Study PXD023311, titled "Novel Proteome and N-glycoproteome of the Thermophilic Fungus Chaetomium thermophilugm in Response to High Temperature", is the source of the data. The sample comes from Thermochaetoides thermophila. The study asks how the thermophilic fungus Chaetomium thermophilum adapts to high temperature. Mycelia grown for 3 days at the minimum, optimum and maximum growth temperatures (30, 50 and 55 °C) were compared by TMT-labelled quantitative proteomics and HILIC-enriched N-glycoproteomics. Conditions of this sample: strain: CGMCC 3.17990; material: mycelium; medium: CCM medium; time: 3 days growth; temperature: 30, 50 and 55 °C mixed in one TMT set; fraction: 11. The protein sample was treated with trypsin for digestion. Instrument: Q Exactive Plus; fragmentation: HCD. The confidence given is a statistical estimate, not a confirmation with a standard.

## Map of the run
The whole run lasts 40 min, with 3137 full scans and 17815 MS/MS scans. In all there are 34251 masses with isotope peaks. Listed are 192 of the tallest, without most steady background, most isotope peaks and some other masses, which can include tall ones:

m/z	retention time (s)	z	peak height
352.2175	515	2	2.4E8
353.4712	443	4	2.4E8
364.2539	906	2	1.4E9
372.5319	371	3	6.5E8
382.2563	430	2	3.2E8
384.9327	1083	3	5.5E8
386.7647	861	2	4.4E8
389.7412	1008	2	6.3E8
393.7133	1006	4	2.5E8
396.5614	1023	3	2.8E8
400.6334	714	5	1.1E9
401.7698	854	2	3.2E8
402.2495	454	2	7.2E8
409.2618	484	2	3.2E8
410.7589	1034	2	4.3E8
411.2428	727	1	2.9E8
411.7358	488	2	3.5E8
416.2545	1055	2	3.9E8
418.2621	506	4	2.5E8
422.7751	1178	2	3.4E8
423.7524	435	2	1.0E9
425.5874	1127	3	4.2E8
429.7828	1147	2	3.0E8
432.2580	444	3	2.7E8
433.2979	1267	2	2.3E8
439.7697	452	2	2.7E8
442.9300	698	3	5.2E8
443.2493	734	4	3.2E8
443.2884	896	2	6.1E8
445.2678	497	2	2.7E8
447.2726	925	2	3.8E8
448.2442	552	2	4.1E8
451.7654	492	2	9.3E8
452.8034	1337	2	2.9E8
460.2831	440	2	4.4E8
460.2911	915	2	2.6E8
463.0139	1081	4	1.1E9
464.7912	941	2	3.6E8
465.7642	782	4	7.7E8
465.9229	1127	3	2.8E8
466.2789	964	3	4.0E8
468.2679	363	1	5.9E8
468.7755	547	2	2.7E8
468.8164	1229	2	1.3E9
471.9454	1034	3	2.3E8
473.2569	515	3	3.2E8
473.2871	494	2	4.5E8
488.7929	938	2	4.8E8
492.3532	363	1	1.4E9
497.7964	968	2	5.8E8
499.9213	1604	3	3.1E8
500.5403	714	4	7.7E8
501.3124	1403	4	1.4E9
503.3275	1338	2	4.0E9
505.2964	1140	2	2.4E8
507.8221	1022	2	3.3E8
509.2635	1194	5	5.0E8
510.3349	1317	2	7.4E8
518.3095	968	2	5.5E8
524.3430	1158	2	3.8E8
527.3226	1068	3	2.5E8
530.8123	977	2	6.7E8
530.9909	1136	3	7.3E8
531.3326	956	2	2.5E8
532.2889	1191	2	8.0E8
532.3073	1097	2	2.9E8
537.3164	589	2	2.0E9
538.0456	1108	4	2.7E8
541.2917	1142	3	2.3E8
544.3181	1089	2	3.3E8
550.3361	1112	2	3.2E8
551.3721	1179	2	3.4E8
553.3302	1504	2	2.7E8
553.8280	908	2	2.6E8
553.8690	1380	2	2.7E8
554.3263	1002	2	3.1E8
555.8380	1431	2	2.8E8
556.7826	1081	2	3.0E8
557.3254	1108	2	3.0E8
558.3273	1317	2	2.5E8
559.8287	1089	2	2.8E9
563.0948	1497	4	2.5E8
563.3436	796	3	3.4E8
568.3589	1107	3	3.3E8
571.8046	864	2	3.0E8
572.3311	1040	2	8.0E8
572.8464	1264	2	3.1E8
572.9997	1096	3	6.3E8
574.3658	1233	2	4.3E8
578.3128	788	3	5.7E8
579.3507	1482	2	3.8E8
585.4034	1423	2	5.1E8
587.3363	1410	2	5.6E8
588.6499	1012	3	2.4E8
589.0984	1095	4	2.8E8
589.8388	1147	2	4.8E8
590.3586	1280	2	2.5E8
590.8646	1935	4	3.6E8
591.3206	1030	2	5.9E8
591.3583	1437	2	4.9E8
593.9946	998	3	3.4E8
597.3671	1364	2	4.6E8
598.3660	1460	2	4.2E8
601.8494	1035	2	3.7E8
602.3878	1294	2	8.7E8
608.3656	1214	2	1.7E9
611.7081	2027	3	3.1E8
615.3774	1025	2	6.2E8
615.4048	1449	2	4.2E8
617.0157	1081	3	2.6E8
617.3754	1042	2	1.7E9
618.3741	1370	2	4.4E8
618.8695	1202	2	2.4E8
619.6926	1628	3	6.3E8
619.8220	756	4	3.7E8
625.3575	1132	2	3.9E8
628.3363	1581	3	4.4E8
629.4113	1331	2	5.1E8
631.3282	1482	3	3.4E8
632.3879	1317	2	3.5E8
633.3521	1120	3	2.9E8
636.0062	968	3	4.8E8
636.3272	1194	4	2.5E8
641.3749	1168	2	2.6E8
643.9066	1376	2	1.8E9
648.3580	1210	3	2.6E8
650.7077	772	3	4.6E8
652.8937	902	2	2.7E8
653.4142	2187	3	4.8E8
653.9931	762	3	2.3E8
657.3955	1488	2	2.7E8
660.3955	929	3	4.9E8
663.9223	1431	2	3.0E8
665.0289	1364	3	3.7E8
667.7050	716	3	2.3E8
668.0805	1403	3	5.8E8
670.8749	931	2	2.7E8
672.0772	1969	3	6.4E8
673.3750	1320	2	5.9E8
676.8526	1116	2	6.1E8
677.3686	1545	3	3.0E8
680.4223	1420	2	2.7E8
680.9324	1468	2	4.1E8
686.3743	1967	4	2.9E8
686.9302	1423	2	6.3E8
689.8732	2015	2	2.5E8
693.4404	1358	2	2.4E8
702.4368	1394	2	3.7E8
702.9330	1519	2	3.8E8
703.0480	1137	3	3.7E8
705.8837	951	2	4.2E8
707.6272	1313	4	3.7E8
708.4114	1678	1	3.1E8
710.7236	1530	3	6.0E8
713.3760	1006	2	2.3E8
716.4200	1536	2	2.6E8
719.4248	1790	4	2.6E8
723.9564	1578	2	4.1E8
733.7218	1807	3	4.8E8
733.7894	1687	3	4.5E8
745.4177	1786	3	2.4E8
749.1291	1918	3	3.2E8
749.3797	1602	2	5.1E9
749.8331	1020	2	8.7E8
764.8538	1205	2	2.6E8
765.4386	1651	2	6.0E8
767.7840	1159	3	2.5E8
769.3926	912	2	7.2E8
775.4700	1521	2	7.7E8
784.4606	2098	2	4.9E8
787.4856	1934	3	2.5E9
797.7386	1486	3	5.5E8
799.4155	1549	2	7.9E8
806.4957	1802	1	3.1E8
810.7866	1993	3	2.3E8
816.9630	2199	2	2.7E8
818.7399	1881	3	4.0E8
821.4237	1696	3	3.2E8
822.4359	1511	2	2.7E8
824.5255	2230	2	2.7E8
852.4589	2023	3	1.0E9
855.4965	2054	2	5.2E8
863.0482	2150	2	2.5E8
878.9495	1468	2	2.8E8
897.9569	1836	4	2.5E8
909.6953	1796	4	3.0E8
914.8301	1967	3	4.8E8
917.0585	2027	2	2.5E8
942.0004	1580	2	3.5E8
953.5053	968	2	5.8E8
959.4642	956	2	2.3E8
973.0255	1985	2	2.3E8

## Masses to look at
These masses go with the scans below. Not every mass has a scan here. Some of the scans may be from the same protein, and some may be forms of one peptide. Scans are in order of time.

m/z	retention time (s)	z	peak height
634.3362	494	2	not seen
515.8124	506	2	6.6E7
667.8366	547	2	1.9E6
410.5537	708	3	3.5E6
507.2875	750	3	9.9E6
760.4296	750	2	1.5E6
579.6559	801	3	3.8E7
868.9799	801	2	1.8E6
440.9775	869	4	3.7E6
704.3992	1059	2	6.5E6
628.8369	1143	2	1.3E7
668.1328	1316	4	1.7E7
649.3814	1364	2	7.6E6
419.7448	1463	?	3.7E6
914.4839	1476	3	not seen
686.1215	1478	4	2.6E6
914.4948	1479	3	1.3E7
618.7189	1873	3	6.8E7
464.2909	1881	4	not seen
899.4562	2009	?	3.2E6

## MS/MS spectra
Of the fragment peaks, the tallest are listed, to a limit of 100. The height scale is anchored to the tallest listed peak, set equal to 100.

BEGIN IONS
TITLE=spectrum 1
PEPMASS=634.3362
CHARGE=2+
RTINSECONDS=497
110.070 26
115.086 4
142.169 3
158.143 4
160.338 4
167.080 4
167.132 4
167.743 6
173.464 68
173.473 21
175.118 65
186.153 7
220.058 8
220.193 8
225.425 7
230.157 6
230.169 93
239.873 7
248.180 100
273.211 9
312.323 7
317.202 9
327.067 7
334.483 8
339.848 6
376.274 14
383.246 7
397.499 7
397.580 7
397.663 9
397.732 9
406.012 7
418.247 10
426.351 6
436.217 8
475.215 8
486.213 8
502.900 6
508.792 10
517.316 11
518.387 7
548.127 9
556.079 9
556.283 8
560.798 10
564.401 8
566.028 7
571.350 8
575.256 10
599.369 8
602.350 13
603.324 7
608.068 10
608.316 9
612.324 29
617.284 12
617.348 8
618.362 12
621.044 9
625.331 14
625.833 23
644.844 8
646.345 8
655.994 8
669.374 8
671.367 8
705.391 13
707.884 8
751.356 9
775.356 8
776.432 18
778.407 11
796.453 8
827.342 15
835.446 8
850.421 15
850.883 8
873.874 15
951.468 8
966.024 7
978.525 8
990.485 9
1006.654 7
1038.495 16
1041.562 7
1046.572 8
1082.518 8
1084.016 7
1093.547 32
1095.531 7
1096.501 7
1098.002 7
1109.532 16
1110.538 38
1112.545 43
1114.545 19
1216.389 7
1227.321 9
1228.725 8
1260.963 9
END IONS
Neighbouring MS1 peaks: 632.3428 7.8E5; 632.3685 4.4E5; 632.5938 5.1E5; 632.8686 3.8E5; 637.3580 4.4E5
Candidate: [TMT6plex]-STVTSATTDR
Confidence: firm, 99%
Source protein: Uncharacterized protein (CTHT_0029570, G0S8E2, Chaetomium thermophilum)
Assignments:
175.118	y1
230.169	tag ion
317.202	b1
418.247	b2
475.215	y4-17
517.316	b3
618.362	b4
625.331	parent-18(2+)
705.391	b5
751.356	y7
776.432	b6
850.421	y8
951.468	y9
978.525	b8
1093.547	b9

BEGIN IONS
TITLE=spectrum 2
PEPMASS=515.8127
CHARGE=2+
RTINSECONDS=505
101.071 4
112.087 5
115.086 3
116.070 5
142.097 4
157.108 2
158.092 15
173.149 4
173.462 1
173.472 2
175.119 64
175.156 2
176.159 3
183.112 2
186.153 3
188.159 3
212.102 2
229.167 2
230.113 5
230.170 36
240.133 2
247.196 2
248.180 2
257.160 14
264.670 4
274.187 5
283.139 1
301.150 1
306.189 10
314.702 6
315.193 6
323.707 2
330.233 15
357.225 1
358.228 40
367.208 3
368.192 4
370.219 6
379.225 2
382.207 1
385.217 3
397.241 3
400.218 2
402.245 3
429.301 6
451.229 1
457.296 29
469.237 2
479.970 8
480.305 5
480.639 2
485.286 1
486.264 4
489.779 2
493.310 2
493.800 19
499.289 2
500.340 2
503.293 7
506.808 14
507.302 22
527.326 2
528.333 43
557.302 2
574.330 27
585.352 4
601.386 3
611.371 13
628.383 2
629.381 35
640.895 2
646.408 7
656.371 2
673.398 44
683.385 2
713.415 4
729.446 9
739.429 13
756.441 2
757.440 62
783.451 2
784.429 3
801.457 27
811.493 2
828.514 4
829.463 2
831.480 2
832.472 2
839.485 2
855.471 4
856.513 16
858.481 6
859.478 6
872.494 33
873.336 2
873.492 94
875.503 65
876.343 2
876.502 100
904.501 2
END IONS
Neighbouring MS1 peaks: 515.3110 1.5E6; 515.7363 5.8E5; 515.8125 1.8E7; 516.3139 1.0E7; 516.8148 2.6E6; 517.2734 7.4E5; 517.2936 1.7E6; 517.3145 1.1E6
Candidate: [TMT6plex]-QVATQVR
Confidence: firm, 99%
Source protein: Actin-related protein 2/3 complex subunit 5 (CTHT_0005540, G0RY60, Chaetomium thermophilum)
Assignments:
101.071	Q immonium
112.087	R-17 immonium
157.108	y1-18
158.092	y1-17
175.119	y1
212.102	internal TQ-18
230.113	internal TQ
230.170	tag ion
257.160	y2-17
274.187	y2
283.139	internal ATQ-18
301.150	internal ATQ
330.233	a1
358.228	b1
385.217	y3-17
400.218	internal VATQ
402.245	y3
429.301	a2
457.296	b2
485.286	y4-18
486.264	y4-17
500.340	a3
503.293	y4
506.808	parent-18(2+)
507.302	parent-17(2+)
528.333	b3
557.302	y5-17
574.330	y5
601.386	a4
611.371	b4-18
629.381	b4
656.371	y6-17
673.398	y6
729.446	a5
739.429	b5-18
757.440	b5
828.514	a6
839.485	b6-17
856.513	b6

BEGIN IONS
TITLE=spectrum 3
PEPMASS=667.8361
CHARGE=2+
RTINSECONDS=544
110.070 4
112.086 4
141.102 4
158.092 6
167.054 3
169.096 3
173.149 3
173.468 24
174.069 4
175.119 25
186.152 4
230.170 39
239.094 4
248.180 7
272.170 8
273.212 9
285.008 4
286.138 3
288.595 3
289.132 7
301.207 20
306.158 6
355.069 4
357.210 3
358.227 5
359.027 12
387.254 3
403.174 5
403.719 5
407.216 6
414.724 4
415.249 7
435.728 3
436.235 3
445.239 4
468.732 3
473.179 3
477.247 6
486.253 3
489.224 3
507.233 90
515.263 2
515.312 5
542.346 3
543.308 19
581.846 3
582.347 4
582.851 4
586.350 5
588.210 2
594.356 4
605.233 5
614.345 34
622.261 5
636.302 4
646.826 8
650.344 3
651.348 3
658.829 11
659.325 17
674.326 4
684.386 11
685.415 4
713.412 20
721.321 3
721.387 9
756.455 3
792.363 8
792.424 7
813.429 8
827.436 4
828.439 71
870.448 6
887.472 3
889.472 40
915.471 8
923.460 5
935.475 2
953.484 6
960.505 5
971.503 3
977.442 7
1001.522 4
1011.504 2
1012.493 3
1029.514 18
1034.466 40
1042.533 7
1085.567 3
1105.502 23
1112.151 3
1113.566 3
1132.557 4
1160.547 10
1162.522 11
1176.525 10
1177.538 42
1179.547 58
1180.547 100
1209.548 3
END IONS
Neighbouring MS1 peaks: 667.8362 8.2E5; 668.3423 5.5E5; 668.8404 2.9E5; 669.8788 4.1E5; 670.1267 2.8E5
Candidate: unknown

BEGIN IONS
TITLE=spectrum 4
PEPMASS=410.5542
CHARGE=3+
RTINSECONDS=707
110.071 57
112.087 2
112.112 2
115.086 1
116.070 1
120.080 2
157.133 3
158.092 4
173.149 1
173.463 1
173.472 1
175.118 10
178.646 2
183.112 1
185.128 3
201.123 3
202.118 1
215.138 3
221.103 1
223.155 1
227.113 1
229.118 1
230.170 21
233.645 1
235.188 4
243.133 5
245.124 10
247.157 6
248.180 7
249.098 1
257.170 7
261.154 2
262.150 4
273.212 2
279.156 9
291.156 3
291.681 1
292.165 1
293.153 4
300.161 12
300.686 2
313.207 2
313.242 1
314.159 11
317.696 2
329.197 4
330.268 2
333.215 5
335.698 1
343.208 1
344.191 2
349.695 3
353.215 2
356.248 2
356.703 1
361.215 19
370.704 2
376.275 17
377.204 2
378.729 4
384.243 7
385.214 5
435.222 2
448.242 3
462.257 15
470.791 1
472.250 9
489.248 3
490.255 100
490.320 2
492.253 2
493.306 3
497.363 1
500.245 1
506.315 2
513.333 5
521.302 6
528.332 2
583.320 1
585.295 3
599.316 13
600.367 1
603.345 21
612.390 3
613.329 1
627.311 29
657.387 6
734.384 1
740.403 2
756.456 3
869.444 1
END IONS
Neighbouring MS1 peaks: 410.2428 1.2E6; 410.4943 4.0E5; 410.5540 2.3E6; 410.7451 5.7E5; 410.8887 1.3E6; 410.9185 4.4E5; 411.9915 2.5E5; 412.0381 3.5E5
Candidate: [TMT6plex]-MEHIEVSR
Confidence: firm, 99%
Source protein: Amidohydrolase 3 domain-containing protein (CTHT_0055500, G0SC11, Chaetomium thermophilum)
Assignments:
110.071	H immonium
112.087	R-17 immonium
158.092	y1-17
175.118	y1
201.123	internal EV-28
215.138	internal IE-28
229.118	internal EV
230.170	tag ion
243.133	internal IE
245.124	y2-17
262.150	y2
314.159	b3(2+)
333.215	a1
343.208	y3-18
344.191	y3-17
361.215	b1
370.704	b4(2+)
435.222	b5(2+)
462.257	a2
472.250	y4-18
490.255	b2
599.316	a3
603.345	y5
627.311	b3
740.403	b4
869.444	b5

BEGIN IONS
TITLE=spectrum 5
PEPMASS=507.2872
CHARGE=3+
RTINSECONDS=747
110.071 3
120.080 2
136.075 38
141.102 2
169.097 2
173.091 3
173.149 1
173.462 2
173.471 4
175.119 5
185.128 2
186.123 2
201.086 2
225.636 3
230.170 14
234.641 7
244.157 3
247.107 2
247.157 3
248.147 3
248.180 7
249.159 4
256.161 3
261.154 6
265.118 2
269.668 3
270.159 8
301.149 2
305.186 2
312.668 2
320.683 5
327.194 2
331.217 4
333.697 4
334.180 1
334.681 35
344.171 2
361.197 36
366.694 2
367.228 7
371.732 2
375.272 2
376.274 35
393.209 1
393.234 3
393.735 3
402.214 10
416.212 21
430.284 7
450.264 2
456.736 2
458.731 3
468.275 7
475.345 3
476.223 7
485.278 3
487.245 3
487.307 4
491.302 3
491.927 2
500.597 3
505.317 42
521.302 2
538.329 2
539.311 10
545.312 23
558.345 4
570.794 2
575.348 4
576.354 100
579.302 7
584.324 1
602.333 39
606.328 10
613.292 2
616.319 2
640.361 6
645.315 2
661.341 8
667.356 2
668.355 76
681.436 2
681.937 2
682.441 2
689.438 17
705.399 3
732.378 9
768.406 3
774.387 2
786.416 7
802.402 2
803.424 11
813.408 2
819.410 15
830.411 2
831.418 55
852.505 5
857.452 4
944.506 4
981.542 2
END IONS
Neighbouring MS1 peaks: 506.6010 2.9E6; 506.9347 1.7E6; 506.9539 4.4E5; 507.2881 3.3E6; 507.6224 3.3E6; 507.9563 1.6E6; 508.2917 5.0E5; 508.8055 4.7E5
Candidate: [TMT6plex]-HTAEYIAEK[TMT6plex]
Confidence: firm, 99%
Source protein: KOW domain-containing protein (CTHT_0013660, G0S1H9, Chaetomium thermophilum)
Assignments:
110.071	H immonium
136.075	Y immonium
173.091	internal TA
185.128	internal IA
201.086	internal AE
225.636	b2-18(2+)
230.170	tag ion
234.641	b2(2+)
244.157	y2-18(2+)
261.154	b3-18(2+)
270.159	b3(2+)
334.681	b4(2+)
367.228	b1
376.274	y1
416.212	b5(2+)
450.264	b2-18
468.275	b2
487.307	y2-18
505.317	y2
521.302	b3-18
539.311	b3
558.345	y3-18
576.354	y3
640.361	a4
668.355	b4
689.438	y4
803.424	a5
813.408	b5-18
831.418	b5
852.505	y5
944.506	b6
981.542	y6

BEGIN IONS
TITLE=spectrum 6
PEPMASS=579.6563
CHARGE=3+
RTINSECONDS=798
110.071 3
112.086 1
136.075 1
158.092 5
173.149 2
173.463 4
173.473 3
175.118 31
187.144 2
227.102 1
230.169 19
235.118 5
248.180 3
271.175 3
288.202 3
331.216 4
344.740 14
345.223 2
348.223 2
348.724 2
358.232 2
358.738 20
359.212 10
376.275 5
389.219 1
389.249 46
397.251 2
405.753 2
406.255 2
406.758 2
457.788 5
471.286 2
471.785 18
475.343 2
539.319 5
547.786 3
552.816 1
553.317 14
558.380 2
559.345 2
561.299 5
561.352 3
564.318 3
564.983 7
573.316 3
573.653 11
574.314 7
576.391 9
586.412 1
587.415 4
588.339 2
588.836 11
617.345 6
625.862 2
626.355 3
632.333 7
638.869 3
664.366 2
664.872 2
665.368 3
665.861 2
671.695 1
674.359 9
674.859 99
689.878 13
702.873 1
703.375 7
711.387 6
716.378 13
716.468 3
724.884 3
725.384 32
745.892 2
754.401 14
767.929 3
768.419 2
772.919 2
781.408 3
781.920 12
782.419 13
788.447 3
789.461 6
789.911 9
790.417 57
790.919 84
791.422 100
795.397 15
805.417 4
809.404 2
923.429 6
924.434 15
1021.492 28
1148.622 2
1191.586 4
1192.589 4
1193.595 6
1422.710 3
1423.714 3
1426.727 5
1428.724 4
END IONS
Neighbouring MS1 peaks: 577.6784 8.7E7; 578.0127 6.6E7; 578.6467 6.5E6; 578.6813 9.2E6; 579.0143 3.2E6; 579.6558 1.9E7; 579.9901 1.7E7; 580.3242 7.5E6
Candidate: [TMT6plex]-EK[TMT6plex]PEYAGDTLR
Confidence: firm, 99%
Source protein: KOW domain-containing protein (CTHT_0013660, G0S1H9, Chaetomium thermophilum)
Assignments:
112.086	R-17 immonium
136.075	Y immonium
158.092	y1-17
175.118	y1
227.102	internal PE
230.169	tag ion
271.175	y2-17
288.202	y2
331.216	a1
358.738	b2(2+)
359.212	b1
389.249	y3
471.785	b4(2+)
553.317	b5(2+)
561.299	y5
573.653	parent-18(3+)
588.836	b6(2+)
617.345	b7(2+)
632.333	y6
674.859	b8(2+)
689.878	y10(2+)
716.378	b9-18(2+)
716.468	b2
725.384	b9(2+)
772.919	b10-18(2+)
781.920	b10(2+)
782.419	b10(2+) 13C
795.397	y7
924.434	y8
1021.492	y9

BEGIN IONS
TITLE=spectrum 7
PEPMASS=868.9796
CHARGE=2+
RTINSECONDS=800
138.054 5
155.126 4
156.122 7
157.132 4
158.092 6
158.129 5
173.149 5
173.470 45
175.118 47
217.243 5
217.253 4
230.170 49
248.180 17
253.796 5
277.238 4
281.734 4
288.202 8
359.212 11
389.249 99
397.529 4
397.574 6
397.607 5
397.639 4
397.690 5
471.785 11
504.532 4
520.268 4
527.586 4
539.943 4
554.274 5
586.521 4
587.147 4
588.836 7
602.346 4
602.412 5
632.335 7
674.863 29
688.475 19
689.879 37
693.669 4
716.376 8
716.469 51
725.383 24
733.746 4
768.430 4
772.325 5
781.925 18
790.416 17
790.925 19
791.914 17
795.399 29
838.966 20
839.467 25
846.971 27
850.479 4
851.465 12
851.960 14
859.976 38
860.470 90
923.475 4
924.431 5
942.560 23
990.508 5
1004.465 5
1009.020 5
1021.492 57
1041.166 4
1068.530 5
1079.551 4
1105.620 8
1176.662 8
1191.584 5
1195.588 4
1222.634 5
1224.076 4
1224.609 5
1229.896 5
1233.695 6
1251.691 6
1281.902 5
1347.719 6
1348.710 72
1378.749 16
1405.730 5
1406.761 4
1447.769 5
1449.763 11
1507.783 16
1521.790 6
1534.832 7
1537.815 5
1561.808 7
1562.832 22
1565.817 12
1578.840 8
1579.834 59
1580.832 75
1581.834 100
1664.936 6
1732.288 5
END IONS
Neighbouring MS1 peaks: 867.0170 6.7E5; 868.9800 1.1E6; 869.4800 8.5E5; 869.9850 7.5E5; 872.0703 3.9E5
The same neutral mass as scan 6, in a different charge state and at about the same time. The peaks in common include that scan's b10(2+), y1, y2, y3, y6, y7, y9 and y10(2+).
Candidate: [TMT6plex]-EK[TMT6plex]PEYAGDTLR
Confidence: firm, 99%
Source protein: KOW domain-containing protein (CTHT_0013660, G0S1H9, Chaetomium thermophilum)
Assignments:
158.092	y1-17
175.118	y1
230.170	tag ion
288.202	y2
359.212	b1
389.249	y3
588.836	b6(2+)
632.335	y6
674.863	b8(2+)
688.475	a2
689.879	y10(2+)
716.376	b9-18(2+)
716.469	b2
725.383	b9(2+)
781.925	b10(2+)
795.399	y7
859.976	parent-18(2+)
860.470	parent-17(2+)
942.560	b4
1004.465	y9-17
1021.492	y9
1105.620	b5
1176.662	b6
1233.695	b7
1348.710	b8
1378.749	y10
1449.763	b9
1562.832	b10

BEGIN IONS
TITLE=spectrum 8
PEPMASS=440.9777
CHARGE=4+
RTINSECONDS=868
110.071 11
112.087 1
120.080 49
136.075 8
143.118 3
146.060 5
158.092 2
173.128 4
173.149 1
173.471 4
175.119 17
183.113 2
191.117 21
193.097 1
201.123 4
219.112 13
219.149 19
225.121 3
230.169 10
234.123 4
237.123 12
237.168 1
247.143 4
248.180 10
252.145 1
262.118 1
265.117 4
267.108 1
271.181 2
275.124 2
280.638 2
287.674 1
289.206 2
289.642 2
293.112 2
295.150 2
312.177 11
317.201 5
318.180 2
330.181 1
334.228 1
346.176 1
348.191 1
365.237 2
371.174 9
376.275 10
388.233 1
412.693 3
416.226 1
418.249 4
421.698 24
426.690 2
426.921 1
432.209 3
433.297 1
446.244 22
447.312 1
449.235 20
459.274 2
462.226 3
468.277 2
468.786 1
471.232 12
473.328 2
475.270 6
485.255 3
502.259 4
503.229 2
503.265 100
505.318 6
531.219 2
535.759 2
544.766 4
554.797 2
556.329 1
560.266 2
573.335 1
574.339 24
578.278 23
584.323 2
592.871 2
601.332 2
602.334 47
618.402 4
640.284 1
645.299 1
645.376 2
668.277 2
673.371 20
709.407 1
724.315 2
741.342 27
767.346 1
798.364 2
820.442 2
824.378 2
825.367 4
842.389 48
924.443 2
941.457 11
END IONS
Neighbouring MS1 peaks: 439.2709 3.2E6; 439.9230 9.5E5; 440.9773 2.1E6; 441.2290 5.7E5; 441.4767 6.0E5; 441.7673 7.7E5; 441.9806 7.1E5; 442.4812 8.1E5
Candidate: [TMT6plex]-SEGVAFVTYEHHR
Confidence: firm, 99%
Source protein: Putative RNA binding protein (CTHT_0067200, G0SGQ6, Chaetomium thermophilum)
Assignments:
110.071	H immonium
112.087	R-17 immonium
120.080	F immonium
136.075	Y immonium
158.092	y1-17
173.128	internal VT-28
175.119	y1
183.113	internal VT-18
191.117	internal AF-28
201.123	internal VT
219.112	internal AF
219.149	internal FV-28
225.121	y3(2+)
230.169	tag ion
237.123	internal TY-28
247.143	internal FV
265.117	internal TY
267.108	internal EH
275.124	internal HH
280.638	y4-18(2+)
289.206	a1
289.642	y4(2+)
293.112	internal YE
295.150	y2-17
312.177	y2
317.201	b1
318.180	internal VAF
330.181	internal FVT-18
348.191	internal FVT
371.174	y5(2+)
412.693	y6-18(2+)
418.249	a2
421.698	y6(2+)
432.209	y3-17
446.244	b2
449.235	y3
462.226	y7-18(2+)
471.232	y7(2+)
475.270	a3
485.255	b3-18
503.265	b3
531.219	internal TYEH
535.759	y8-18(2+)
544.766	y8(2+)
560.266	y4-18
574.339	a4
578.278	y4
584.323	b4-18
602.334	b4
645.376	a5
673.371	b5
724.315	y5-17
741.342	y5
820.442	b6
824.378	y6-18
825.367	y6-17
842.389	y6
941.457	y7

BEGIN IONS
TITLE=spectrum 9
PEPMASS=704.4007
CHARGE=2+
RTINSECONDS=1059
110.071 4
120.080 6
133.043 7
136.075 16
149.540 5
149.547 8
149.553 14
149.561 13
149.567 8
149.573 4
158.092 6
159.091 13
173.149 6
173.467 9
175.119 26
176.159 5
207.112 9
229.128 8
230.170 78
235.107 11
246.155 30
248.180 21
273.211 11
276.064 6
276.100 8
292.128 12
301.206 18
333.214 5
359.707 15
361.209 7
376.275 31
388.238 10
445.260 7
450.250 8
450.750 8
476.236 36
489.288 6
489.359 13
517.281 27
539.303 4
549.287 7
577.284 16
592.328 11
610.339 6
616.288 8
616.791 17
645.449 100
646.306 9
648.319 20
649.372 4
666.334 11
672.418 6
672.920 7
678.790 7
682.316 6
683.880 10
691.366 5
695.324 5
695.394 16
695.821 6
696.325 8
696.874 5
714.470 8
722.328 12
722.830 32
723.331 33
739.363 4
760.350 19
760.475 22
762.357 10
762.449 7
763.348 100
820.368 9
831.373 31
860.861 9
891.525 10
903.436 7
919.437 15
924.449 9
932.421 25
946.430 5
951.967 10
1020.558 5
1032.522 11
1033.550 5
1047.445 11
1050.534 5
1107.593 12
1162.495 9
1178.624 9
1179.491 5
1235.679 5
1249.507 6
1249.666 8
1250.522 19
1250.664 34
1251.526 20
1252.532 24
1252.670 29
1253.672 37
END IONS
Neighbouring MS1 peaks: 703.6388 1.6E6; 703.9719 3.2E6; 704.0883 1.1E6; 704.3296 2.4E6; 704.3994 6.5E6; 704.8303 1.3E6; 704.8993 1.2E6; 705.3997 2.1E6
Candidate: [TMT6plex]-ASEMN[Deamidated]GVLK[TMT6plex]
Confidence: firm, 99%
Source protein: Actin-related protein 2/3 complex subunit 5 (CTHT_0005540, G0RY60, Chaetomium thermophilum)
Assignments:
230.170	tag ion
273.211	a1
301.206	b1
376.275	y1
388.238	b2
489.288	a3
489.359	y2
517.281	b3
645.449	y4
648.319	b4
695.394	parent-18(2+)
760.475	y5
763.348	b5
820.368	b6
919.437	b7
1020.558	y7
1032.522	b8
1107.593	y8

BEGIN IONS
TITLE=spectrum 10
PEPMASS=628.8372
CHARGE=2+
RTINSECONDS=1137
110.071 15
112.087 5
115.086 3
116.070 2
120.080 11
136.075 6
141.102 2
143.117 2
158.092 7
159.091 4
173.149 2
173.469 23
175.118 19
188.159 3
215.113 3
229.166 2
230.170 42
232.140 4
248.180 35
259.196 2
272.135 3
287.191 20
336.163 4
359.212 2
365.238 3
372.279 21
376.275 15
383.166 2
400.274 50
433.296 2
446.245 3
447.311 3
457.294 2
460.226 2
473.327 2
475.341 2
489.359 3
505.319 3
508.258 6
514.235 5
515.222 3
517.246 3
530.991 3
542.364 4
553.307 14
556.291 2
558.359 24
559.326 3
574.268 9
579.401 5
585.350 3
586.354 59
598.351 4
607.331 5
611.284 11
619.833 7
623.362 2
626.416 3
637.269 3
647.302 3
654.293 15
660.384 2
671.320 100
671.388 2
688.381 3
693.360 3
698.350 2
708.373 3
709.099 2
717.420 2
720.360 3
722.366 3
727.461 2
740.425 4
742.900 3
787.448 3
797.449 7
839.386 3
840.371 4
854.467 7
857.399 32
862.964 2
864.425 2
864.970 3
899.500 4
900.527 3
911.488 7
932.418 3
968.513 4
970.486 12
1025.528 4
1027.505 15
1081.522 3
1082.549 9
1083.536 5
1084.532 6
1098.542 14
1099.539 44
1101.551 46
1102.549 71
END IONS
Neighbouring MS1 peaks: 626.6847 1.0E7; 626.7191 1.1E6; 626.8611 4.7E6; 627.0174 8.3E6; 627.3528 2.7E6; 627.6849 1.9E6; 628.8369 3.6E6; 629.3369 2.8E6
Candidate: [TMT6plex]-GLWPGGGGGGGR
Confidence: firm, 99%
Source protein: Calcium/calmodulin dependent protein kinase-like protein (CTHT_0016150, G0S266, Chaetomium thermophilum)
Assignments:
112.087	R-17 immonium
158.092	y1-17
159.091	W immonium
175.118	y1
215.113	y2-17
230.170	tag ion
232.140	y2
259.196	a1
272.135	y3-17
287.191	b1
336.163	y9(2+)
372.279	a2
383.166	internal PGGGGG
400.274	b2
460.226	y6
517.246	y7
558.359	a3
574.268	y8
586.354	b3
619.833	parent-18(2+)
654.293	y9-17
671.320	y9
740.425	b5
797.449	b6
840.371	y10-17
854.467	b7
857.399	y10
911.488	b8
968.513	b9
970.486	y11
1025.528	b10
1082.549	b11

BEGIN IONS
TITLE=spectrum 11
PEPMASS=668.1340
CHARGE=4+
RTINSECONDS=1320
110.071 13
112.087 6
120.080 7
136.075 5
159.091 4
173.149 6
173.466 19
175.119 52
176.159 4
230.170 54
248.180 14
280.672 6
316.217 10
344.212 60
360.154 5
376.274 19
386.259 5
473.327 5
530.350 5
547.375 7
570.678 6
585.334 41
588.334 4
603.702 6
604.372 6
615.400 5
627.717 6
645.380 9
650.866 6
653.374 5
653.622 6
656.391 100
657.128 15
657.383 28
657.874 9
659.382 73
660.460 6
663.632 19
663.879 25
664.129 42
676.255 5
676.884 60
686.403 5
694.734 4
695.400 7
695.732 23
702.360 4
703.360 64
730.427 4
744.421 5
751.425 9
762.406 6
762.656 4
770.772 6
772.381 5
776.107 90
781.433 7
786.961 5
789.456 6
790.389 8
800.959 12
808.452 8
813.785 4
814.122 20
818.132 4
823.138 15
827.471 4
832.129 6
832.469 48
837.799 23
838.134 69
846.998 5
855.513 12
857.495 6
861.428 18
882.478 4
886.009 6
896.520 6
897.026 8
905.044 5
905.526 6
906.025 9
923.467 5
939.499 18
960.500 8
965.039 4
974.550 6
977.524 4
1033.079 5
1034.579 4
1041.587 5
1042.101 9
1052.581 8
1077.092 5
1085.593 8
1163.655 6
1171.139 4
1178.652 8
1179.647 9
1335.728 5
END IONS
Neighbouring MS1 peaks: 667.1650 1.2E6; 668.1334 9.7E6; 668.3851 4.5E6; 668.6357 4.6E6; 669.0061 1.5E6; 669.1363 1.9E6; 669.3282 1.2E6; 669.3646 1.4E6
Candidate: [TMT6plex]-NPFDSAVK[TMT6plex]PSVLGTGRPLAER
Confidence: firm, 99%
Source protein: Putative RNA binding protein (CTHT_0067200, G0SGQ6, Chaetomium thermophilum)
Assignments:
112.087	R-17 immonium
120.080	F immonium
175.119	y1
230.170	tag ion
316.217	a1
344.212	b1
360.154	internal PFD
570.678	y14(3+)
585.334	y5
588.334	b3
603.702	y15(3+)
615.400	internal SAVK[TMT6plex]
650.866	b8-17(2+)
656.391	y17(3+)
659.382	b8(2+)
663.632	parent-18(4+)
663.879	parent-17(4+)
664.129	parent-17(4+) 13C
676.884	y13(2+)
694.734	y18(3+)
695.732	b16(3+)
703.360	b4
751.425	b10(2+)
772.381	b5-18
776.107	y20(3+)
781.433	y7-17
789.456	b19(3+)
790.389	b5
800.959	b11(2+)
832.469	b20(3+)
846.998	y14-17(2+)
855.513	y14(2+)
857.495	b12(2+)
861.428	b6
882.478	y8-17
886.009	b13(2+)
905.044	y15(2+)
939.499	y9-17
960.500	b7
965.039	b15(2+)
1033.079	y18-17(2+)
1034.579	b16-17(2+)
1041.587	y18(2+)
1052.581	y10-17
1163.655	y20(2+)
1335.728	y13-17

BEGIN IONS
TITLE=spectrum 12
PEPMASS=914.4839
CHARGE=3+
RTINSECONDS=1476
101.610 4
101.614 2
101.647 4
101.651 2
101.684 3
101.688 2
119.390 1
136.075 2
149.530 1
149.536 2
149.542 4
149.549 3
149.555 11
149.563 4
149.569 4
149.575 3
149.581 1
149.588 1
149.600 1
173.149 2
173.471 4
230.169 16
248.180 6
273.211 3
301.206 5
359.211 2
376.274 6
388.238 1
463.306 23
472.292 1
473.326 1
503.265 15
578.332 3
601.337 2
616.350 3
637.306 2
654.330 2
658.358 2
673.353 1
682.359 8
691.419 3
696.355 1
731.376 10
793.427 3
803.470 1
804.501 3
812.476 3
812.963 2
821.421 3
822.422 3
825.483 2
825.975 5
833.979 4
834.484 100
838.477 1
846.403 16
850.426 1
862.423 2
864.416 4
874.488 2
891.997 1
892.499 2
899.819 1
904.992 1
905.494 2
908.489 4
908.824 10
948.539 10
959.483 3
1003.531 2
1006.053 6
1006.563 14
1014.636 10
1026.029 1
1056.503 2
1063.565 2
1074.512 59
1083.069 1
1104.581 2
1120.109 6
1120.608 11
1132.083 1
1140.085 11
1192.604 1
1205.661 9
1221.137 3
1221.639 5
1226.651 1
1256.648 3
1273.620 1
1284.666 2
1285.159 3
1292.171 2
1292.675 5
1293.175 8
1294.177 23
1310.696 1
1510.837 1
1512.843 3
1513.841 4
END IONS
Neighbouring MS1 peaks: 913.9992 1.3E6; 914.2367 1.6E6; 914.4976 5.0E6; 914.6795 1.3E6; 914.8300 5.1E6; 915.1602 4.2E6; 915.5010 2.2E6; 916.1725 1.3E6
Candidate: [TMT6plex]-ASDLDDLDPTGQNRPILIDSK[TMT6plex]
Confidence: good, 90%
Source protein: Amidohydrolase 3 domain-containing protein (CTHT_0055500, G0SC11, Chaetomium thermophilum)
Assignments:
230.169	tag ion
273.211	a1
301.206	b1
376.274	y1
388.238	b2
463.306	y2
503.265	b3
578.332	y3
616.350	b4
654.330	internal PTGQNR
691.419	y4
731.376	b5
804.501	y5
825.483	y13-18(2+)
825.975	y13-17(2+)
834.484	y13(2+)
846.403	b6
864.416	b14(2+)
891.997	y14(2+)
892.499	y14(2+) 13C
908.489	parent-18(3+)
908.824	parent-17(3+)
948.539	y15(2+)
959.483	b7
1006.053	y16(2+)
1006.563	y16(2+) 13C
1014.636	y7
1026.029	b17(2+)
1056.503	b8-18
1063.565	y17(2+)
1074.512	b8
1120.109	y18(2+)
1120.608	y18(2+) 13C
1140.085	b19(2+)
1221.137	y20(2+)
1221.639	y20(2+) 13C

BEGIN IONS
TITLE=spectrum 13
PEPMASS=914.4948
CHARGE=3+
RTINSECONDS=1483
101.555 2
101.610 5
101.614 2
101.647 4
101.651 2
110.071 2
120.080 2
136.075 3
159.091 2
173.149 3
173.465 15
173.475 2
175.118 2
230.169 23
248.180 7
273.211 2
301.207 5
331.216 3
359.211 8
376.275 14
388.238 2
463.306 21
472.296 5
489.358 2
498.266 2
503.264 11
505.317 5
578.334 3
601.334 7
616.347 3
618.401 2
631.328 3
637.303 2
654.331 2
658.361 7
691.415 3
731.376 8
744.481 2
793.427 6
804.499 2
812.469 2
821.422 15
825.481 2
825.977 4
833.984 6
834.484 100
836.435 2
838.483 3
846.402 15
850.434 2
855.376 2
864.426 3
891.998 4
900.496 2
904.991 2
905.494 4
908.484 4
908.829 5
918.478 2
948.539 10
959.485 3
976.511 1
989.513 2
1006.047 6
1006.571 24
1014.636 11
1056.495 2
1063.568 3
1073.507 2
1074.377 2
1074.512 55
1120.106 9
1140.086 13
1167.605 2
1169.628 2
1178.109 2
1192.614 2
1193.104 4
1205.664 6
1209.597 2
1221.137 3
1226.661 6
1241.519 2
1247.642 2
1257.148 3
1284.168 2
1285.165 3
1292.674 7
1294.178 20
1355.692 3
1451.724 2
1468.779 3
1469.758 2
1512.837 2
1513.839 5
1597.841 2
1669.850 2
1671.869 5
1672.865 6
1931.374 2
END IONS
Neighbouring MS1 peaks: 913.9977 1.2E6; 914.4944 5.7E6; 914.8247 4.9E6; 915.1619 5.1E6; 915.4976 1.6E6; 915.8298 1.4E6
Same precursor as scan 12 and at about the same time. Recurring here: scan 12's y7, y13(2+), y14(2+), y15(2+), y16(2+), y17(2+), y18(2+) and y20(2+).
Candidate: [TMT6plex]-ASDLDDLDPTGQNRPILIDSK[TMT6plex]
Confidence: firm, 99%
Source protein: Amidohydrolase 3 domain-containing protein (CTHT_0055500, G0SC11, Chaetomium thermophilum)
Assignments:
230.169	tag ion
273.211	a1
301.207	b1
376.275	y1
388.238	b2
463.306	y2
503.264	b3
578.334	y3
616.347	b4
654.331	internal PTGQNR
691.415	y4
731.376	b5
804.499	y5
825.481	y13-18(2+)
825.977	y13-17(2+)
834.484	y13(2+)
846.402	b6
864.426	b14(2+)
891.998	y14(2+)
908.484	parent-18(3+)
948.539	y15(2+)
959.485	b7
1006.047	y16(2+)
1014.636	y7
1056.495	b8-18
1063.568	y17(2+)
1074.512	b8
1120.106	y18(2+)
1140.086	b19(2+)
1221.137	y20(2+)

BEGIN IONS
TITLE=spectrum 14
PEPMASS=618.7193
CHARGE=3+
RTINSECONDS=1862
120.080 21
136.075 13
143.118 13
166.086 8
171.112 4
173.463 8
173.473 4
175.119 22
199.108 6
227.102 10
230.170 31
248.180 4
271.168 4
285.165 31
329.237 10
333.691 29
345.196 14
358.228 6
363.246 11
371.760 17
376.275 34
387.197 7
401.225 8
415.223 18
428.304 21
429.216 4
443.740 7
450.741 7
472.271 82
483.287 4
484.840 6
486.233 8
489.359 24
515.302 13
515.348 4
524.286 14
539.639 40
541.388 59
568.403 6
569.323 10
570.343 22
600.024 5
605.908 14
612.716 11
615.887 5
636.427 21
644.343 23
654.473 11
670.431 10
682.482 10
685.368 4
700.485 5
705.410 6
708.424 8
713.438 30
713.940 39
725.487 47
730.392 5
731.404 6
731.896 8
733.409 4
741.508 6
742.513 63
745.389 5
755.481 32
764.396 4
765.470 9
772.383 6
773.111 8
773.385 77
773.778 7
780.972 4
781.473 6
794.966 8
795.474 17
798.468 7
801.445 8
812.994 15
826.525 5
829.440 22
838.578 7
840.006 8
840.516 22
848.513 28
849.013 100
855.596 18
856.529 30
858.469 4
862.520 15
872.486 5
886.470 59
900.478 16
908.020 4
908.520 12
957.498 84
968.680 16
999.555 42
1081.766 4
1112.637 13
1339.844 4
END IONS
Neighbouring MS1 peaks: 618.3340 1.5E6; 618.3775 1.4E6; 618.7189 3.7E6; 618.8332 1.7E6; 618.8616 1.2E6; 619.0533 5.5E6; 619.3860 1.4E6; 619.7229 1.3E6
Candidate: [TMT6plex]-DGIEEILLPLK[TMT6plex]R
Confidence: firm, 99%
Source protein: Putative proteasome protein (CTHT_0010260, G0S0J7, Chaetomium thermophilum)
Assignments:
175.119	y1
230.170	tag ion
345.196	b1
363.246	y4-17(2+)
371.760	y4(2+)
428.304	y5(2+)
484.840	y6(2+)
515.302	b3
515.348	y2-17
541.388	y7(2+)
568.403	internal PLK[TMT6plex]
605.908	y8(2+)
612.716	parent-18(3+)
644.343	b4
670.431	y9(2+)
725.487	y4-17
742.513	y4
745.389	a5
755.481	y11(2+)
773.385	b5
840.516	b11(2+)
855.596	y5
886.470	b6
968.680	y6
999.555	b7
1081.766	y7
1112.637	b8
1339.844	y9

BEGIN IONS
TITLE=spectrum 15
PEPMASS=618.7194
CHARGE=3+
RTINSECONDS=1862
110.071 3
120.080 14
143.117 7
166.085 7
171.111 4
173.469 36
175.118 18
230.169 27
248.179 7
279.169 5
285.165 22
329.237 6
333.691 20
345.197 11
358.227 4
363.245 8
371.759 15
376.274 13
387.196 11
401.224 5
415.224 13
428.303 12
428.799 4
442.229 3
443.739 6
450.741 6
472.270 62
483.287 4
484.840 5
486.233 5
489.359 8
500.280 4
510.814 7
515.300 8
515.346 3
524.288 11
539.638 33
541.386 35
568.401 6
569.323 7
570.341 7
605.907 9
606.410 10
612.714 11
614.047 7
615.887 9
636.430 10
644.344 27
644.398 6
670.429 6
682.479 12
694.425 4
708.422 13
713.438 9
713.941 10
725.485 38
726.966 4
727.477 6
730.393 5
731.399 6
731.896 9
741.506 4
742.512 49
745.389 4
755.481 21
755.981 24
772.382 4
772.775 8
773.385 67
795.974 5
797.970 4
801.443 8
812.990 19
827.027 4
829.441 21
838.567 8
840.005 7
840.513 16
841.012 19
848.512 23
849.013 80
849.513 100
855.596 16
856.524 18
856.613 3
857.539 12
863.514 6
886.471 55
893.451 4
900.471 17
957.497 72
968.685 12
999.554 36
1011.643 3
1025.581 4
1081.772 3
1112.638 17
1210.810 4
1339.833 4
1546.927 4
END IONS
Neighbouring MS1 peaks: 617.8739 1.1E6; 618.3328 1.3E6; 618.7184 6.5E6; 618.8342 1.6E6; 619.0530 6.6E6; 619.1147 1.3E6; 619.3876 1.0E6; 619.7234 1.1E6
Same precursor as scan 14 and at about the same time. Recurring here: scan 14's y6, y6(2+), y7, y7(2+), y8(2+), y9, y9(2+) and y11(2+).
Candidate: [TMT6plex]-DGIEEILLPLK[TMT6plex]R
Confidence: firm, 99%
Source protein: Putative proteasome protein (CTHT_0010260, G0S0J7, Chaetomium thermophilum)
Assignments:
175.118	y1
230.169	tag ion
345.197	b1
363.245	y4-17(2+)
371.759	y4(2+)
428.303	y5(2+)
484.840	y6(2+)
515.300	b3
515.346	y2-17
541.386	y7(2+)
568.401	internal PLK[TMT6plex]
605.907	y8(2+)
606.410	y8(2+) 13C
612.714	parent-18(3+)
644.344	b4
670.429	y9(2+)
725.485	y4-17
726.966	y10(2+)
742.512	y4
745.389	a5
755.481	y11(2+)
755.981	y11(2+) 13C
773.385	b5
838.567	y5-17
840.513	b11(2+)
841.012	b11(2+) 13C
855.596	y5
886.471	b6
968.685	y6
999.554	b7
1081.772	y7
1112.638	b8
1210.810	y8
1339.833	y9

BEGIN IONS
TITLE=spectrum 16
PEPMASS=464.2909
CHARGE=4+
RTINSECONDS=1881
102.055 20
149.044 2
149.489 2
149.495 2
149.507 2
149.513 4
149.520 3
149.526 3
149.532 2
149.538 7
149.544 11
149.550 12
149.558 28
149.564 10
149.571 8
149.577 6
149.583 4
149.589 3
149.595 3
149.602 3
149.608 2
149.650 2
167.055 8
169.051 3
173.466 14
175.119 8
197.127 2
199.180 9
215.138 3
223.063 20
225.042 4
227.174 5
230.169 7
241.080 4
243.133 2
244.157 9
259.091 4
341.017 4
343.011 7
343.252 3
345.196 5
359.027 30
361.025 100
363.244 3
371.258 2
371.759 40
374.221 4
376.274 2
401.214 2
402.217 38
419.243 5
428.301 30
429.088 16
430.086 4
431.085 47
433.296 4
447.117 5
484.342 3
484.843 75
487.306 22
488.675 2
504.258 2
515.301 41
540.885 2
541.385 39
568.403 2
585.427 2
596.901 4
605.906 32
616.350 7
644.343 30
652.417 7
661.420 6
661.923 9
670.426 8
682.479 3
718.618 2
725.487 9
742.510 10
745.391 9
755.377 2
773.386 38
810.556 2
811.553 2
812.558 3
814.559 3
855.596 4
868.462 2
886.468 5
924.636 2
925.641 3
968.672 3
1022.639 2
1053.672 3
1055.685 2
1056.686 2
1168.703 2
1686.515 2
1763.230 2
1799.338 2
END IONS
Same neutral mass as scan 14, at another charge and at about the same time. The peaks in common include that scan's y4(2+), y5, y5(2+), y6, y6(2+), y7(2+), y8(2+) and y9(2+).
Candidate: [TMT6plex]-DGIEEILLPLK[TMT6plex]R
Confidence: firm, 99%
Source protein: Putative proteasome protein (CTHT_0010260, G0S0J7, Chaetomium thermophilum)
Assignments:
102.055	E immonium
175.119	y1
199.180	internal IL-28
215.138	internal IE-28
227.174	internal IL
230.169	tag ion
241.080	internal EE-18
243.133	internal IE
259.091	internal EE
345.196	b1
363.244	y4-17(2+)
371.759	y4(2+)
374.221	a2
402.217	b2
428.301	y5(2+)
484.843	y6(2+)
487.306	a3
515.301	b3
541.385	y7(2+)
568.403	internal PLK[TMT6plex]
596.901	y8-18(2+)
605.906	y8(2+)
616.350	a4
644.343	b4
661.420	y9-18(2+)
661.923	y9-18(2+) 13C
670.426	y9(2+)
725.487	y4-17
742.510	y4
745.391	a5
755.377	b5-18
773.386	b5
855.596	y5
868.462	b6-18
886.468	b6
968.672	y6

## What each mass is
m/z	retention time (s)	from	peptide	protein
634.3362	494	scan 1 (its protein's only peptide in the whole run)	[TMT6plex]-STVTSATTDR	Uncharacterized protein (G0S8E2) (rests on one peptide)
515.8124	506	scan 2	[TMT6plex]-QVATQVR	Actin-related protein 2/3 complex subunit 5 (G0RY60)
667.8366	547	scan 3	unknown	-
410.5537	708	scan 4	[TMT6plex]-MEHIEVSR	Amidohydrolase 3 domain-containing protein (G0SC11)
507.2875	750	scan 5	[TMT6plex]-HTAEYIAEK[TMT6plex]	KOW domain-containing protein (G0S1H9)
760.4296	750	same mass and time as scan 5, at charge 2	[TMT6plex]-HTAEYIAEK[TMT6plex]	KOW domain-containing protein (G0S1H9)
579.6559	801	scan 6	[TMT6plex]-EK[TMT6plex]PEYAGDTLR	KOW domain-containing protein (G0S1H9)
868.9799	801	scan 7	[TMT6plex]-EK[TMT6plex]PEYAGDTLR	KOW domain-containing protein (G0S1H9)
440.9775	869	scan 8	[TMT6plex]-SEGVAFVTYEHHR	Putative RNA binding protein (G0SGQ6)
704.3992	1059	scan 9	[TMT6plex]-ASEMN[Deamidated]GVLK[TMT6plex]	Actin-related protein 2/3 complex subunit 5 (G0RY60)
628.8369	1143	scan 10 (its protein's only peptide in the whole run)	[TMT6plex]-GLWPGGGGGGGR	Calcium/calmodulin dependent protein kinase-like protein (G0S266) (rests on one peptide)
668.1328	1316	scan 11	[TMT6plex]-NPFDSAVK[TMT6plex]PSVLGTGRPLAER	Putative RNA binding protein (G0SGQ6)
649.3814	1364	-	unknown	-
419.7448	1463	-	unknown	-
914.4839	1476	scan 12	[TMT6plex]-ASDLDDLDPTGQNRPILIDSK[TMT6plex]	Amidohydrolase 3 domain-containing protein (G0SC11)
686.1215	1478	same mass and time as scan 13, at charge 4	[TMT6plex]-ASDLDDLDPTGQNRPILIDSK[TMT6plex]	Amidohydrolase 3 domain-containing protein (G0SC11)
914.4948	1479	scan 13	[TMT6plex]-ASDLDDLDPTGQNRPILIDSK[TMT6plex]	Amidohydrolase 3 domain-containing protein (G0SC11)
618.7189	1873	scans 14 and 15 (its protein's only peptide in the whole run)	[TMT6plex]-DGIEEILLPLK[TMT6plex]R	Putative proteasome protein (G0S0J7) (rests on one peptide)
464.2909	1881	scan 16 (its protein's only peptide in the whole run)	[TMT6plex]-DGIEEILLPLK[TMT6plex]R	Putative proteasome protein (G0S0J7) (rests on one peptide)
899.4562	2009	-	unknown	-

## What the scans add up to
- Scans 2 and 9: 2 peptides of Actin-related protein 2/3 complex subunit 5 (CTHT_0005540, G0RY60, Chaetomium thermophilum). These scans cover residues 52-58 and 105-113 of its 206 residues.
- Scans 4, 12 and 13: 2 peptides of Amidohydrolase 3 domain-containing protein (CTHT_0055500, G0SC11, Chaetomium thermophilum). These scans cover residues 139-159 and 387-394 of its 555 residues.
- Scans 5, 6 and 7: 2 peptides of KOW domain-containing protein (CTHT_0013660, G0S1H9, Chaetomium thermophilum). These scans cover residues 240-250 and 286-294 of its 413 residues.
- Scans 8 and 11: 2 peptides of Putative RNA binding protein (CTHT_0067200, G0SGQ6, Chaetomium thermophilum). These scans cover residues 130-142 and 179-199 of its 327 residues.